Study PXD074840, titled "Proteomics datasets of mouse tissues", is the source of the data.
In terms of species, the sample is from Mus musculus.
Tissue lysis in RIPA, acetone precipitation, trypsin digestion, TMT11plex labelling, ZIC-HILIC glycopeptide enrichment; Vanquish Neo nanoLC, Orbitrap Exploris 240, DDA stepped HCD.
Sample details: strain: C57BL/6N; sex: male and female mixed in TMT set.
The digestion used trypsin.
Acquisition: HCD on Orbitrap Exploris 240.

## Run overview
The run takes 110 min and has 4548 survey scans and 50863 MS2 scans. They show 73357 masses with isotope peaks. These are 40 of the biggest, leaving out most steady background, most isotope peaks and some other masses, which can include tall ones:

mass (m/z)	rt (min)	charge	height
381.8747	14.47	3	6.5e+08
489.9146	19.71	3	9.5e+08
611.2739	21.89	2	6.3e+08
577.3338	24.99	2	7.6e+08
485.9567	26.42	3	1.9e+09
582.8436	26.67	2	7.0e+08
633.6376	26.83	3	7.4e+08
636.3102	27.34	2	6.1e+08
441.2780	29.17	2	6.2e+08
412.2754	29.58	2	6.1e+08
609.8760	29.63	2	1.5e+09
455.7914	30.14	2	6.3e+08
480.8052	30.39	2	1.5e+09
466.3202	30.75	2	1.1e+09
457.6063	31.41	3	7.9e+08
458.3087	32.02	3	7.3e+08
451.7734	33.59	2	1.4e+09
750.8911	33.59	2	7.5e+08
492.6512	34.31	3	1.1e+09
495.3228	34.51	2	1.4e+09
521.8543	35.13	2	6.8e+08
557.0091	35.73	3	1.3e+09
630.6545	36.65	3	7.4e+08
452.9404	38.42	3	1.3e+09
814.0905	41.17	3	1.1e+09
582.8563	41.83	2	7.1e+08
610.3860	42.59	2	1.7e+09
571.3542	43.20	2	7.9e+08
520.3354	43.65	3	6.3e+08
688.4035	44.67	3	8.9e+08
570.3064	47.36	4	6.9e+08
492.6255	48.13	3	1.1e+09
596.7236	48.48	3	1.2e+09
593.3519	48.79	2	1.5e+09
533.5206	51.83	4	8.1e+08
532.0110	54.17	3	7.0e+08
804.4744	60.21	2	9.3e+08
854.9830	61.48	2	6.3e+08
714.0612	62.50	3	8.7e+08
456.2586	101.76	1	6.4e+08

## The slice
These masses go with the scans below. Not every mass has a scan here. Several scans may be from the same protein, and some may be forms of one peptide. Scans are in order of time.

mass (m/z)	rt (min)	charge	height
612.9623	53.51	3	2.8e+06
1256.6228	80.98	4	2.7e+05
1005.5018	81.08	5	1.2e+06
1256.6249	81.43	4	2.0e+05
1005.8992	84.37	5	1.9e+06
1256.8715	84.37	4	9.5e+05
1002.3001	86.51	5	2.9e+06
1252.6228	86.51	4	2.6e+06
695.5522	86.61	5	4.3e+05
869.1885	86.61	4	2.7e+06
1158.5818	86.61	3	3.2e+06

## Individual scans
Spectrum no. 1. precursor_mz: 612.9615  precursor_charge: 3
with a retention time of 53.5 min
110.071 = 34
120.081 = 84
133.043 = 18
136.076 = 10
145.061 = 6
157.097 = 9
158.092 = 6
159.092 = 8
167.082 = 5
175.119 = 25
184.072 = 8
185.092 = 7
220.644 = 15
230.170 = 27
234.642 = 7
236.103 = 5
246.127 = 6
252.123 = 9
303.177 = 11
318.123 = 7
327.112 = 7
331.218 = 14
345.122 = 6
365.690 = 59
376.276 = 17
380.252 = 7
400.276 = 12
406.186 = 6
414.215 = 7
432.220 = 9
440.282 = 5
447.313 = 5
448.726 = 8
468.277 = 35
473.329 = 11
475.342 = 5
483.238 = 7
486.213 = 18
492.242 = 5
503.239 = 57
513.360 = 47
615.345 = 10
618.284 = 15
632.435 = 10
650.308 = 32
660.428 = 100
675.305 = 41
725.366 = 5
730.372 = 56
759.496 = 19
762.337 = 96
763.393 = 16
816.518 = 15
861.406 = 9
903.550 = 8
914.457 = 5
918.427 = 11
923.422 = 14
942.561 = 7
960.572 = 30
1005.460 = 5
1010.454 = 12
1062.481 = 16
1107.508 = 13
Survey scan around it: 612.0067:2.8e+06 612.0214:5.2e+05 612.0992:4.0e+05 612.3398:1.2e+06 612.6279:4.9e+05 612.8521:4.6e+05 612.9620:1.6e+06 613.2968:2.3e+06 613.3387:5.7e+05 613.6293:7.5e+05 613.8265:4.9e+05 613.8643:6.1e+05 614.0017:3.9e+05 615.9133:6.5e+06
Best candidate: [TMT6plex]-THFDPSC[Carbamidomethyl]LFPAC[Carbamidomethyl]R
How sure: firm, 99%
Source protein: Carbonic anhydrase 3 (Ca3, P16015)
Ion assignments: 110.071 (Imm-H), 120.081 (Imm-F), 133.043 (Imm-C(cam)), 157.097 (PS-CO internal), 158.092 (y1-NH3), 167.082 (PS-H2O internal), 175.119 (y1), 185.092 (PS internal), 230.170 (tag ion), 234.642 (b2 2+), 252.123 (y4 2+), 318.123 (y2-NH3), 327.112 (PSC[Carbamidomethyl]-H2O internal), 331.218 (b1), 345.122 (PSC[Carbamidomethyl] internal), 365.690 (b4 2+), 406.186 (y3), 414.215 (b5 2+), 440.282 (a2), 448.726 (b6-H2O 2+), 468.277 (b2), 486.213 (y4-NH3), 503.239 (y4), 615.345 (b3), 650.308 (y5), 730.372 (b4), 763.393 (y6), 914.457 (b6), 923.422 (y7), 1010.454 (y8), 1107.508 (y9)

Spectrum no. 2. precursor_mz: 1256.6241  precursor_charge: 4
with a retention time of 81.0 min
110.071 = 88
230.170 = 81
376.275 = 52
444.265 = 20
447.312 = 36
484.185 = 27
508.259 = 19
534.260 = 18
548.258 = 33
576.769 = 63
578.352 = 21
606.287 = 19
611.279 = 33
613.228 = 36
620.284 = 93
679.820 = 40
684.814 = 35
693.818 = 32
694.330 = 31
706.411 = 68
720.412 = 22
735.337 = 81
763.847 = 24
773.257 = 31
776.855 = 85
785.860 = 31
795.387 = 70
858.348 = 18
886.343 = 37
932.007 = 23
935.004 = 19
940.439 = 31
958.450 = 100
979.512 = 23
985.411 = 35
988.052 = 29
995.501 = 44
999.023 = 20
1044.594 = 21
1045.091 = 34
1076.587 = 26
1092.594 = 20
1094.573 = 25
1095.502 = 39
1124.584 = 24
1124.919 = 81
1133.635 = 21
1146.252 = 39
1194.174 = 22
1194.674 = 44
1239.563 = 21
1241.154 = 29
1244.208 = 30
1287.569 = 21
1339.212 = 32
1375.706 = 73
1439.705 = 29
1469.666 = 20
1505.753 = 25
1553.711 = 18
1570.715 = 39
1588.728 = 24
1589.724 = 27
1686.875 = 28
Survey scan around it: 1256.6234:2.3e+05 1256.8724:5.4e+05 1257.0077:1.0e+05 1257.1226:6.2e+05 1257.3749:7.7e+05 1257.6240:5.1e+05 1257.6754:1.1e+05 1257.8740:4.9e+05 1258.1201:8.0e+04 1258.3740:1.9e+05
Best candidate: [TMT6plex]-DYWTYHGSFTTPPC[Carbamidomethyl]EEC[Carbamidomethyl]IVWLLLK[TMT6plex]EPM[Oxidation]TVSSDQMAK[TMT6plex]
How sure: good, 90%
Source protein: Carbonic anhydrase 3 (Ca3, P16015)
Ion assignments: 110.071 (Imm-H), 230.170 (tag ion), 376.275 (y1), 447.312 (y2), 484.185 (PPC[Carbamidomethyl]E internal), 508.259 (b2), 548.258 (b6 2+), 576.769 (b7 2+), 578.352 (y3), 611.279 (b8-H2O 2+), 613.228 (PPC[Carbamidomethyl]EE internal), 620.284 (b8 2+), 684.814 (b9-H2O 2+), 693.818 (b9 2+), 706.411 (y4), 735.337 (b10-H2O 2+), 773.257 (PPC[Carbamidomethyl]EEC[Carbamidomethyl] internal), 785.860 (b11-H2O 2+), 795.387 (b4), 940.439 (b5-H2O), 958.450 (b5), 995.501 (y7), 1044.594 (y15-CH4SO 2+), 1045.091 (y15-CH4SO 2+ isotope), 1076.587 (y15 2+), 1094.573 (y8), 1095.502 (b6), 1239.563 (b8), 1375.706 (y11-CH4SO), 1439.705 (y11), 1469.666 (b10-H2O), 1570.715 (b11-H2O), 1588.728 (b11), 1589.724 (b11 isotope)

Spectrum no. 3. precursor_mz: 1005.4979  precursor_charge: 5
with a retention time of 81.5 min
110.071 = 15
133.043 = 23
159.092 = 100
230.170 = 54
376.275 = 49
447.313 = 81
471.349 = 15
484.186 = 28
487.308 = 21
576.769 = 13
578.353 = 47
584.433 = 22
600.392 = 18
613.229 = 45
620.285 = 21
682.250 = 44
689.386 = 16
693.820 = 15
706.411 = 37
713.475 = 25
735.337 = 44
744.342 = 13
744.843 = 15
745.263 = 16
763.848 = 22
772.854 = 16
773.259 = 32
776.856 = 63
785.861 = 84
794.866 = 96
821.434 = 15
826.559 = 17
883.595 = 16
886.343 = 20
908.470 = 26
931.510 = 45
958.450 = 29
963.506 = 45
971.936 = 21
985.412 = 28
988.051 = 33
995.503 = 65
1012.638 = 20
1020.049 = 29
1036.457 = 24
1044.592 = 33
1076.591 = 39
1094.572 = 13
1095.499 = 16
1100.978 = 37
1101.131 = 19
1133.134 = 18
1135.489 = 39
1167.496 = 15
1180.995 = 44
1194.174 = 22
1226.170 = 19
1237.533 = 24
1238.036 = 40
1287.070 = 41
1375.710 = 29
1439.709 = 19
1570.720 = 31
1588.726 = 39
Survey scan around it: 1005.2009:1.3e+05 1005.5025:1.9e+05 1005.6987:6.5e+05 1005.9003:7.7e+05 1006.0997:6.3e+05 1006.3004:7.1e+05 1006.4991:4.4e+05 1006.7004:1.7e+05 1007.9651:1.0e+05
The same neutral mass as scan 2, in a different charge state and at about the same time. Shared peaks include scan 2's y1, y2, y3, y4, y7, y8, y11 and y15 2+.
Best candidate: [TMT6plex]-DYWTYHGSFTTPPC[Carbamidomethyl]EEC[Carbamidomethyl]IVWLLLK[TMT6plex]EPM[Oxidation]TVSSDQMAK[TMT6plex]
How sure: firm, 99%
Source protein: Carbonic anhydrase 3 (Ca3, P16015)
Ion assignments: 110.071 (Imm-H), 133.043 (Imm-C(cam)), 159.092 (Imm-W), 230.170 (tag ion), 376.275 (y1), 447.313 (y2), 471.349 (LK[TMT6plex] internal), 484.186 (PPC[Carbamidomethyl]E internal), 487.308 (K[TMT6plex]E internal), 576.769 (b7 2+), 578.353 (y3), 584.433 (LLK[TMT6plex] internal), 600.392 (LK[TMT6plex]E internal), 613.229 (PPC[Carbamidomethyl]EE internal), 620.285 (b8 2+), 689.386 (y4-NH3), 693.820 (b9 2+), 706.411 (y4), 713.475 (LLK[TMT6plex]E internal), 735.337 (b10-H2O 2+), 744.342 (b10 2+), 744.843 (b10 2+ isotope), 773.259 (PPC[Carbamidomethyl]EEC[Carbamidomethyl] internal), 785.861 (b11-H2O 2+), 794.866 (b11 2+), 821.434 (y5), 908.470 (y6), 931.510 (y13-CH4SO 2+), 958.450 (b5), 963.506 (y13 2+), 971.936 (b14 2+), 988.051 (y14-CH4SO 2+), 995.503 (y7), 1020.049 (y14 2+), 1036.457 (b15 2+), 1044.592 (y15-CH4SO 2+), 1076.591 (y15 2+), 1094.572 (y8), 1095.499 (b6), 1100.978 (b16 2+), 1101.131 (y16-CH4SO 2+), 1133.134 (y16 2+), 1180.995 (b17 2+), 1194.174 (y17-CH4SO 2+), 1226.170 (y17 2+), 1237.533 (b18 2+), 1238.036 (b18 2+ isotope), 1287.070 (b19 2+), 1375.710 (y11-CH4SO), 1439.709 (y11), 1570.720 (b11-H2O), 1588.726 (b11)

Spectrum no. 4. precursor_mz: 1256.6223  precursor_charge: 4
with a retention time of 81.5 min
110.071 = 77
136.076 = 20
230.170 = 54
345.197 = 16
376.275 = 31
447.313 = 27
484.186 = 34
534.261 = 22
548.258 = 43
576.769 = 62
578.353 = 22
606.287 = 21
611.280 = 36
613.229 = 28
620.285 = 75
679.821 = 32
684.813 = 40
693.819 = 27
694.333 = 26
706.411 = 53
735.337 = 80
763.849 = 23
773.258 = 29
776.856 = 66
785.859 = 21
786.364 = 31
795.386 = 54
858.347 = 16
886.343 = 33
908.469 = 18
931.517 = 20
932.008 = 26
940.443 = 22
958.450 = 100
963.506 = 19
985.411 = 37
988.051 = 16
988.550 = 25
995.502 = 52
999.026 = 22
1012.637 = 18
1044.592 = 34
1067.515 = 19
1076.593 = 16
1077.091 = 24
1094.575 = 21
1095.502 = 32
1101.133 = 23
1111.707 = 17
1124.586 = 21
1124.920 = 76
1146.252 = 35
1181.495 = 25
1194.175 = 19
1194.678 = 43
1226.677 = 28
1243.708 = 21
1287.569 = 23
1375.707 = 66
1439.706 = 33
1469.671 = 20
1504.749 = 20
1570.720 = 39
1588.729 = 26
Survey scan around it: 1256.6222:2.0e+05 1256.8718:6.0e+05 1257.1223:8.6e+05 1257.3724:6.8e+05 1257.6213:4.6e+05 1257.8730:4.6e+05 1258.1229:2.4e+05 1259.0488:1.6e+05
Same neutral mass as scan 3, in a different charge state and at about the same time. Shared peaks include that scan's y3, y4, y6, y7, y8, y11, y13 2+ and y15 2+.
Best candidate: [TMT6plex]-DYWTYHGSFTTPPC[Carbamidomethyl]EEC[Carbamidomethyl]IVWLLLK[TMT6plex]EPM[Oxidation]TVSSDQMAK[TMT6plex]
How sure: firm, 99%
Source protein: Carbonic anhydrase 3 (Ca3, P16015)
Ion assignments: 110.071 (Imm-H), 136.076 (Imm-Y), 230.170 (tag ion), 345.197 (b1), 376.275 (y1), 447.313 (y2), 484.186 (PPC[Carbamidomethyl]E internal), 548.258 (b6 2+), 576.769 (b7 2+), 578.353 (y3), 611.280 (b8-H2O 2+), 613.229 (PPC[Carbamidomethyl]EE internal), 620.285 (b8 2+), 684.813 (b9-H2O 2+), 693.819 (b9 2+), 694.333 (b3), 706.411 (y4), 735.337 (b10-H2O 2+), 773.258 (PPC[Carbamidomethyl]EEC[Carbamidomethyl] internal), 785.859 (b11-H2O 2+), 786.364 (b11-H2O 2+ isotope), 795.386 (b4), 908.469 (y6), 940.443 (b5-H2O), 958.450 (b5), 963.506 (y13 2+), 995.502 (y7), 1044.592 (y15-CH4SO 2+), 1067.515 (a6), 1076.593 (y15 2+), 1077.091 (y15 2+ isotope), 1094.575 (y8), 1095.502 (b6), 1375.707 (y11-CH4SO), 1439.706 (y11), 1469.671 (b10-H2O), 1504.749 (y12-CH4SO), 1570.720 (b11-H2O), 1588.729 (b11)

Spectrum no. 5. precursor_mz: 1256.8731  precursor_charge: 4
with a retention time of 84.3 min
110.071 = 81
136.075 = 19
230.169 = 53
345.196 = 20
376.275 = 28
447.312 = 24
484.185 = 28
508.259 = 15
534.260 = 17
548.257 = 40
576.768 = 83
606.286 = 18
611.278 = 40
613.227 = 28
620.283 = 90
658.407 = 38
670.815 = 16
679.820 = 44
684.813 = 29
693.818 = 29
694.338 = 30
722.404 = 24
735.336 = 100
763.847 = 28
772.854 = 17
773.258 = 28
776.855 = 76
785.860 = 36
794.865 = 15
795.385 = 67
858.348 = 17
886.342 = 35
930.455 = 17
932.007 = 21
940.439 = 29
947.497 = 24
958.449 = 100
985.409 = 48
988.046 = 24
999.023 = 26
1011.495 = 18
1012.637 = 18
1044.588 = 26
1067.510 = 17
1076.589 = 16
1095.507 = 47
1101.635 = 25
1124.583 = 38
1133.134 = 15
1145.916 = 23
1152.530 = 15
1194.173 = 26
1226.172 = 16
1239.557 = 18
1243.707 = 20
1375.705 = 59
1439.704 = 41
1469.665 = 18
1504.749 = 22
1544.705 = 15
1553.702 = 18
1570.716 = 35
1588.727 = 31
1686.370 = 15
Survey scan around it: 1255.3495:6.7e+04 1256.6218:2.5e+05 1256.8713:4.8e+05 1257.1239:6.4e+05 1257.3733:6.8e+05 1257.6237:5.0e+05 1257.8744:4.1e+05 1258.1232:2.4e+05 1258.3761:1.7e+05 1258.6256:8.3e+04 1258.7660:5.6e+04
Best candidate: [TMT6plex]-DYWTYHGSFTTPPC[Carbamidomethyl]EEC[Carbamidomethyl]IVWLLLK[TMT6plex]EPMTVSSDQM[Oxidation]AK[TMT6plex] at M+1
How sure: firm, 99%
Source protein: Carbonic anhydrase 3 (Ca3, P16015)
Ion assignments: 110.071 (Imm-H), 136.075 (Imm-Y), 230.169 (tag ion), 345.196 (b1), 376.275 (y1), 447.312 (y2), 484.185 (PPC[Carbamidomethyl]E internal), 508.259 (b2), 548.257 (b6 2+), 576.768 (b7 2+), 611.278 (b8-H2O 2+), 613.227 (PPC[Carbamidomethyl]EE internal), 620.283 (b8 2+), 658.407 (y4-CH4SO), 684.813 (b9-H2O 2+), 693.818 (b9 2+), 694.338 (b3), 722.404 (y4), 735.336 (b10-H2O 2+), 773.258 (PPC[Carbamidomethyl]EEC[Carbamidomethyl] internal), 785.860 (b11-H2O 2+), 794.865 (b11 2+), 795.385 (b4), 930.455 (a5), 940.439 (b5-H2O), 947.497 (y7-CH4SO), 958.449 (b5), 1011.495 (y7), 1044.588 (y15-CH4SO 2+), 1067.510 (a6), 1076.589 (y15 2+), 1095.507 (b6), 1133.134 (y16 2+), 1145.916 (y25 3+), 1152.530 (b7), 1194.173 (y17-CH4SO 2+), 1226.172 (y17 2+), 1239.557 (b8), 1375.705 (y11-CH4SO), 1439.704 (y11), 1469.665 (b10-H2O), 1504.749 (y12-CH4SO), 1570.716 (b11-H2O), 1588.727 (b11)

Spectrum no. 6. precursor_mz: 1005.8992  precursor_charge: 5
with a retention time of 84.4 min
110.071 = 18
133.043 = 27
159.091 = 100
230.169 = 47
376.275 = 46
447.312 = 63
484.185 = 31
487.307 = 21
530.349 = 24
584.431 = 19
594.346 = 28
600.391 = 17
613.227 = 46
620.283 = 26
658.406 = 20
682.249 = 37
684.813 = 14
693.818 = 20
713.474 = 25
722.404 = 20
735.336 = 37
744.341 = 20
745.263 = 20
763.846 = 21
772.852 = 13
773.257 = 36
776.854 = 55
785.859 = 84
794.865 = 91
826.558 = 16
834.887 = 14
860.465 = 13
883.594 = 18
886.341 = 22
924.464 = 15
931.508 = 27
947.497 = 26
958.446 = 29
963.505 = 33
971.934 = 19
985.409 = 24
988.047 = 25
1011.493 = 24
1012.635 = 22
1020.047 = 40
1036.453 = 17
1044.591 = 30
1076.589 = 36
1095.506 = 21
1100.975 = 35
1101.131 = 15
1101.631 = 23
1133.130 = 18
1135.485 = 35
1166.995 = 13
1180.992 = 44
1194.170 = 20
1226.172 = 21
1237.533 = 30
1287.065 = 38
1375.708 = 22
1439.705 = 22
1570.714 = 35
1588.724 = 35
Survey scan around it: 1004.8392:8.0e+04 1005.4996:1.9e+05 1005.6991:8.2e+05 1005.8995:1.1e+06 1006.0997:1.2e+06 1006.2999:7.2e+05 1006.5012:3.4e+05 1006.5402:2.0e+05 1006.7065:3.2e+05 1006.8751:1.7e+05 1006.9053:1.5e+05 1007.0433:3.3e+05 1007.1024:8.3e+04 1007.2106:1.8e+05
Best candidate: [TMT6plex]-DYWTYHGSFTTPPC[Carbamidomethyl]EEC[Carbamidomethyl]IVWLLLK[TMT6plex]EPMTVSSDQM[Oxidation]AK[TMT6plex] at M+2
How sure: firm, 99%
Source protein: Carbonic anhydrase 3 (Ca3, P16015)
Ion assignments: 110.071 (Imm-H), 133.043 (Imm-C(cam)), 159.091 (Imm-W), 230.169 (tag ion), 376.275 (y1), 447.312 (y2), 484.185 (PPC[Carbamidomethyl]E internal), 487.307 (K[TMT6plex]E internal), 530.349 (y3-CH4SO), 584.431 (LLK[TMT6plex] internal), 594.346 (y3), 600.391 (LK[TMT6plex]E internal), 613.227 (PPC[Carbamidomethyl]EE internal), 620.283 (b8 2+), 658.406 (y4-CH4SO), 684.813 (b9-H2O 2+), 693.818 (b9 2+), 713.474 (LLK[TMT6plex]E internal), 722.404 (y4), 735.336 (b10-H2O 2+), 744.341 (b10 2+), 773.257 (PPC[Carbamidomethyl]EEC[Carbamidomethyl] internal), 785.859 (b11-H2O 2+), 794.865 (b11 2+), 860.465 (y6-CH4SO), 924.464 (y6), 931.508 (y13-CH4SO 2+), 947.497 (y7-CH4SO), 958.446 (b5), 963.505 (y13 2+), 971.934 (b14 2+), 988.047 (y14-CH4SO 2+), 1011.493 (y7), 1020.047 (y14 2+), 1036.453 (b15 2+), 1044.591 (y15-CH4SO 2+), 1076.589 (y15 2+), 1095.506 (b6), 1100.975 (b16 2+), 1101.131 (y16-CH4SO 2+), 1101.631 (y16-CH4SO 2+ isotope), 1133.130 (y16 2+), 1180.992 (b17 2+), 1194.170 (y17-CH4SO 2+), 1226.172 (y17 2+), 1237.533 (b18 2+), 1287.065 (b19 2+), 1375.708 (y11-CH4SO), 1439.705 (y11), 1570.714 (b11-H2O), 1588.724 (b11)

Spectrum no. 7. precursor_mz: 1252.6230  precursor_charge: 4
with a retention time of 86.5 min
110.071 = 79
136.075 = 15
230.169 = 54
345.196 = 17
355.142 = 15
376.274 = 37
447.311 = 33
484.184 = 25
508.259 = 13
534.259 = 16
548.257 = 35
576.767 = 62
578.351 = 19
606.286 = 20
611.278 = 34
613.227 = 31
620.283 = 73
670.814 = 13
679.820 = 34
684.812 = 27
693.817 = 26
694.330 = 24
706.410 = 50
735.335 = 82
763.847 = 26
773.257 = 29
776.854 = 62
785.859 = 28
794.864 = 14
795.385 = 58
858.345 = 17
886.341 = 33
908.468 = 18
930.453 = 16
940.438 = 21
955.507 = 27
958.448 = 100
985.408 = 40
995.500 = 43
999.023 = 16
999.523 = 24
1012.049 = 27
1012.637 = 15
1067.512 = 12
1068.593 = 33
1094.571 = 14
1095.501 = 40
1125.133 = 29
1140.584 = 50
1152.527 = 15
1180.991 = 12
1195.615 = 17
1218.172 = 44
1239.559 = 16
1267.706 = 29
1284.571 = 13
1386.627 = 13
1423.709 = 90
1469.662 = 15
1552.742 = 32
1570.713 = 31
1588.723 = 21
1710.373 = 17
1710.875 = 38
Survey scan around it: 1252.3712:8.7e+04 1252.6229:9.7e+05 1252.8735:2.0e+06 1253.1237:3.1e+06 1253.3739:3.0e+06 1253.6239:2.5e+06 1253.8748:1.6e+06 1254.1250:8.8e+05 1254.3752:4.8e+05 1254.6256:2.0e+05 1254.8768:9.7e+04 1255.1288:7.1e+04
Relative to scan 3, this peptide measures about 15.99 Da lighter. Recurring here: that scan's b17 2+, y1, y2, y3, y4, y6, y7 and y8. Moved by the same mass, divided by the ion's charge: that scan's y11 to 1423.709, y13 2+ to 955.507, y14 2+ to 1012.049, y15 2+ to 1068.593, y16 2+ to 1125.133.
Best candidate: [TMT6plex]-DYWTYHGSFTTPPC[Carbamidomethyl]EEC[Carbamidomethyl]IVWLLLK[TMT6plex]EPMTVSSDQMAK[TMT6plex]
How sure: firm, 99%
Source protein: Carbonic anhydrase 3 (Ca3, P16015)
Ion assignments: 110.071 (Imm-H), 136.075 (Imm-Y), 230.169 (tag ion), 345.196 (b1), 355.142 (PPC[Carbamidomethyl] internal), 376.274 (y1), 447.311 (y2), 484.184 (PPC[Carbamidomethyl]E internal), 508.259 (b2), 548.257 (b6 2+), 576.767 (b7 2+), 578.351 (y3), 611.278 (b8-H2O 2+), 613.227 (PPC[Carbamidomethyl]EE internal), 620.283 (b8 2+), 684.812 (b9-H2O 2+), 693.817 (b9 2+), 706.410 (y4), 735.335 (b10-H2O 2+), 773.257 (PPC[Carbamidomethyl]EEC[Carbamidomethyl] internal), 785.859 (b11-H2O 2+), 794.864 (b11 2+), 795.385 (b4), 908.468 (y6), 930.453 (a5), 940.438 (b5-H2O), 955.507 (y13 2+), 958.448 (b5), 995.500 (y7), 1012.049 (y14 2+), 1067.512 (a6), 1068.593 (y15 2+), 1094.571 (y8), 1095.501 (b6), 1125.133 (y16 2+), 1140.584 (y25 3+), 1152.527 (b7), 1180.991 (b17 2+), 1195.615 (y9), 1218.172 (y17 2+), 1239.559 (b8), 1267.706 (y18 2+), 1386.627 (b9), 1423.709 (y11), 1469.662 (b10-H2O), 1552.742 (y12), 1570.713 (b11-H2O), 1588.723 (b11), 1710.373 (y25 2+), 1710.875 (y25 2+ isotope)

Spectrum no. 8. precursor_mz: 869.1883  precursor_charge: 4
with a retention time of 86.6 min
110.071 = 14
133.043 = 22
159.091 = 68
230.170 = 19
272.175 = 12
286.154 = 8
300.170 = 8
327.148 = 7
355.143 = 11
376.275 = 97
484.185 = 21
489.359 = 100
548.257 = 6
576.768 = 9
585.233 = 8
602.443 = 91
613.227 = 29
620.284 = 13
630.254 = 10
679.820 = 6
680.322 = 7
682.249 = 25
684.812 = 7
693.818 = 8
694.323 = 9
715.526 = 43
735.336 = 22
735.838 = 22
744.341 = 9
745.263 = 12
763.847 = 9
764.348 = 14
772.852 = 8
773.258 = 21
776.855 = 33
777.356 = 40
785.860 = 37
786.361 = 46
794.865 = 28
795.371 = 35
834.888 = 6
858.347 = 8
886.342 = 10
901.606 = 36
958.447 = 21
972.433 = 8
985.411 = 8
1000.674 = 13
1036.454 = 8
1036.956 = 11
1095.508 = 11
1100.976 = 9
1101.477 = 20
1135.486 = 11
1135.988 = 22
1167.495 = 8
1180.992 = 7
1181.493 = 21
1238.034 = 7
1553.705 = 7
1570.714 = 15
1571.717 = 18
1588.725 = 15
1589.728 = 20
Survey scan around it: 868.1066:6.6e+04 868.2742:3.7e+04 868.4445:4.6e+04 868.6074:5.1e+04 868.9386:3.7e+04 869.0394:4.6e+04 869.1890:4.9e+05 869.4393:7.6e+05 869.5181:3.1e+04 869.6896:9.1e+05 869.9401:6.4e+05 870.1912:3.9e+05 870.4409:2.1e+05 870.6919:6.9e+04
Relative to scan 7, this peptide measures about 1533.74 Da lighter. Shared peaks include scan 7's b6 2+, b7 2+, b8 2+, b9 2+, b11, b11 2+, b17 2+ and y1.
Best candidate: [TMT6plex]-DYWTYHGSFTTPPC[Carbamidomethyl]EEC[Carbamidomethyl]IVWLLLK[TMT6plex]
How sure: firm, 99%
Source protein: Carbonic anhydrase 3 (Ca3, P16015)
Ion assignments: 110.071 (Imm-H), 133.043 (Imm-C(cam)), 159.091 (Imm-W), 230.170 (tag ion), 272.175 (WL-CO internal), 286.154 (VW internal), 300.170 (WL internal), 355.143 (PPC[Carbamidomethyl] internal), 376.275 (y1), 484.185 (PPC[Carbamidomethyl]E internal), 489.359 (y2), 548.257 (b6 2+), 576.768 (b7 2+), 602.443 (y3), 613.227 (PPC[Carbamidomethyl]EE internal), 620.284 (b8 2+), 684.812 (b9-H2O 2+), 693.818 (b9 2+), 694.323 (b9 2+ isotope), 715.526 (y4), 735.336 (b10-H2O 2+), 735.838 (b10-H2O 2+ isotope), 744.341 (b10 2+), 773.258 (PPC[Carbamidomethyl]EEC[Carbamidomethyl] internal), 785.860 (b11-H2O 2+), 786.361 (b11-H2O 2+ isotope), 794.865 (b11 2+), 795.371 (b11 2+ isotope), 901.606 (y5), 958.447 (b5), 1000.674 (y6), 1036.454 (b15 2+), 1036.956 (b15 2+ isotope), 1095.508 (b6), 1100.976 (b16 2+), 1101.477 (b16 2+ isotope), 1180.992 (b17 2+), 1570.714 (b11-H2O), 1571.717 (b11-H2O isotope), 1588.725 (b11), 1589.728 (b11 isotope)

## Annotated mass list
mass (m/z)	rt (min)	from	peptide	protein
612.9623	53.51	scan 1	[TMT6plex]-THFDPSC[Carbamidomethyl]LFPAC[Carbamidomethyl]R	Ca3
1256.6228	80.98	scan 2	[TMT6plex]-DYWTYHGSFTTPPC[Carbamidomethyl]EEC[Carbamidomethyl]IVWLLLK[TMT6plex]EPM[Oxidation]TVSSDQMAK[TMT6plex]	Ca3
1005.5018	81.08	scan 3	[TMT6plex]-DYWTYHGSFTTPPC[Carbamidomethyl]EEC[Carbamidomethyl]IVWLLLK[TMT6plex]EPM[Oxidation]TVSSDQMAK[TMT6plex]	Ca3
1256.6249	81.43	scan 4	[TMT6plex]-DYWTYHGSFTTPPC[Carbamidomethyl]EEC[Carbamidomethyl]IVWLLLK[TMT6plex]EPM[Oxidation]TVSSDQMAK[TMT6plex]	Ca3
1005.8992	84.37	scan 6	[TMT6plex]-DYWTYHGSFTTPPC[Carbamidomethyl]EEC[Carbamidomethyl]IVWLLLK[TMT6plex]EPMTVSSDQM[Oxidation]AK[TMT6plex] at M+2	Ca3
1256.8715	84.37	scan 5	[TMT6plex]-DYWTYHGSFTTPPC[Carbamidomethyl]EEC[Carbamidomethyl]IVWLLLK[TMT6plex]EPMTVSSDQM[Oxidation]AK[TMT6plex] at M+1	Ca3
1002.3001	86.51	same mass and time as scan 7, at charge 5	[TMT6plex]-DYWTYHGSFTTPPC[Carbamidomethyl]EEC[Carbamidomethyl]IVWLLLK[TMT6plex]EPMTVSSDQMAK[TMT6plex]	Ca3
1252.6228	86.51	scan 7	[TMT6plex]-DYWTYHGSFTTPPC[Carbamidomethyl]EEC[Carbamidomethyl]IVWLLLK[TMT6plex]EPMTVSSDQMAK[TMT6plex]	Ca3
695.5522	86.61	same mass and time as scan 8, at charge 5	[TMT6plex]-DYWTYHGSFTTPPC[Carbamidomethyl]EEC[Carbamidomethyl]IVWLLLK[TMT6plex]	Ca3
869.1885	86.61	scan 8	[TMT6plex]-DYWTYHGSFTTPPC[Carbamidomethyl]EEC[Carbamidomethyl]IVWLLLK[TMT6plex]	Ca3
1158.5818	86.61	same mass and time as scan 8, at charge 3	[TMT6plex]-DYWTYHGSFTTPPC[Carbamidomethyl]EEC[Carbamidomethyl]IVWLLLK[TMT6plex]	Ca3

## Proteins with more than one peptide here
- Scans 1, 2, 3, 4, 5, 6, 7 and 8: 3 peptides of Carbonic anhydrase 3 (Ca3, P16015). These scans cover residues 176-224 of its 260 residues.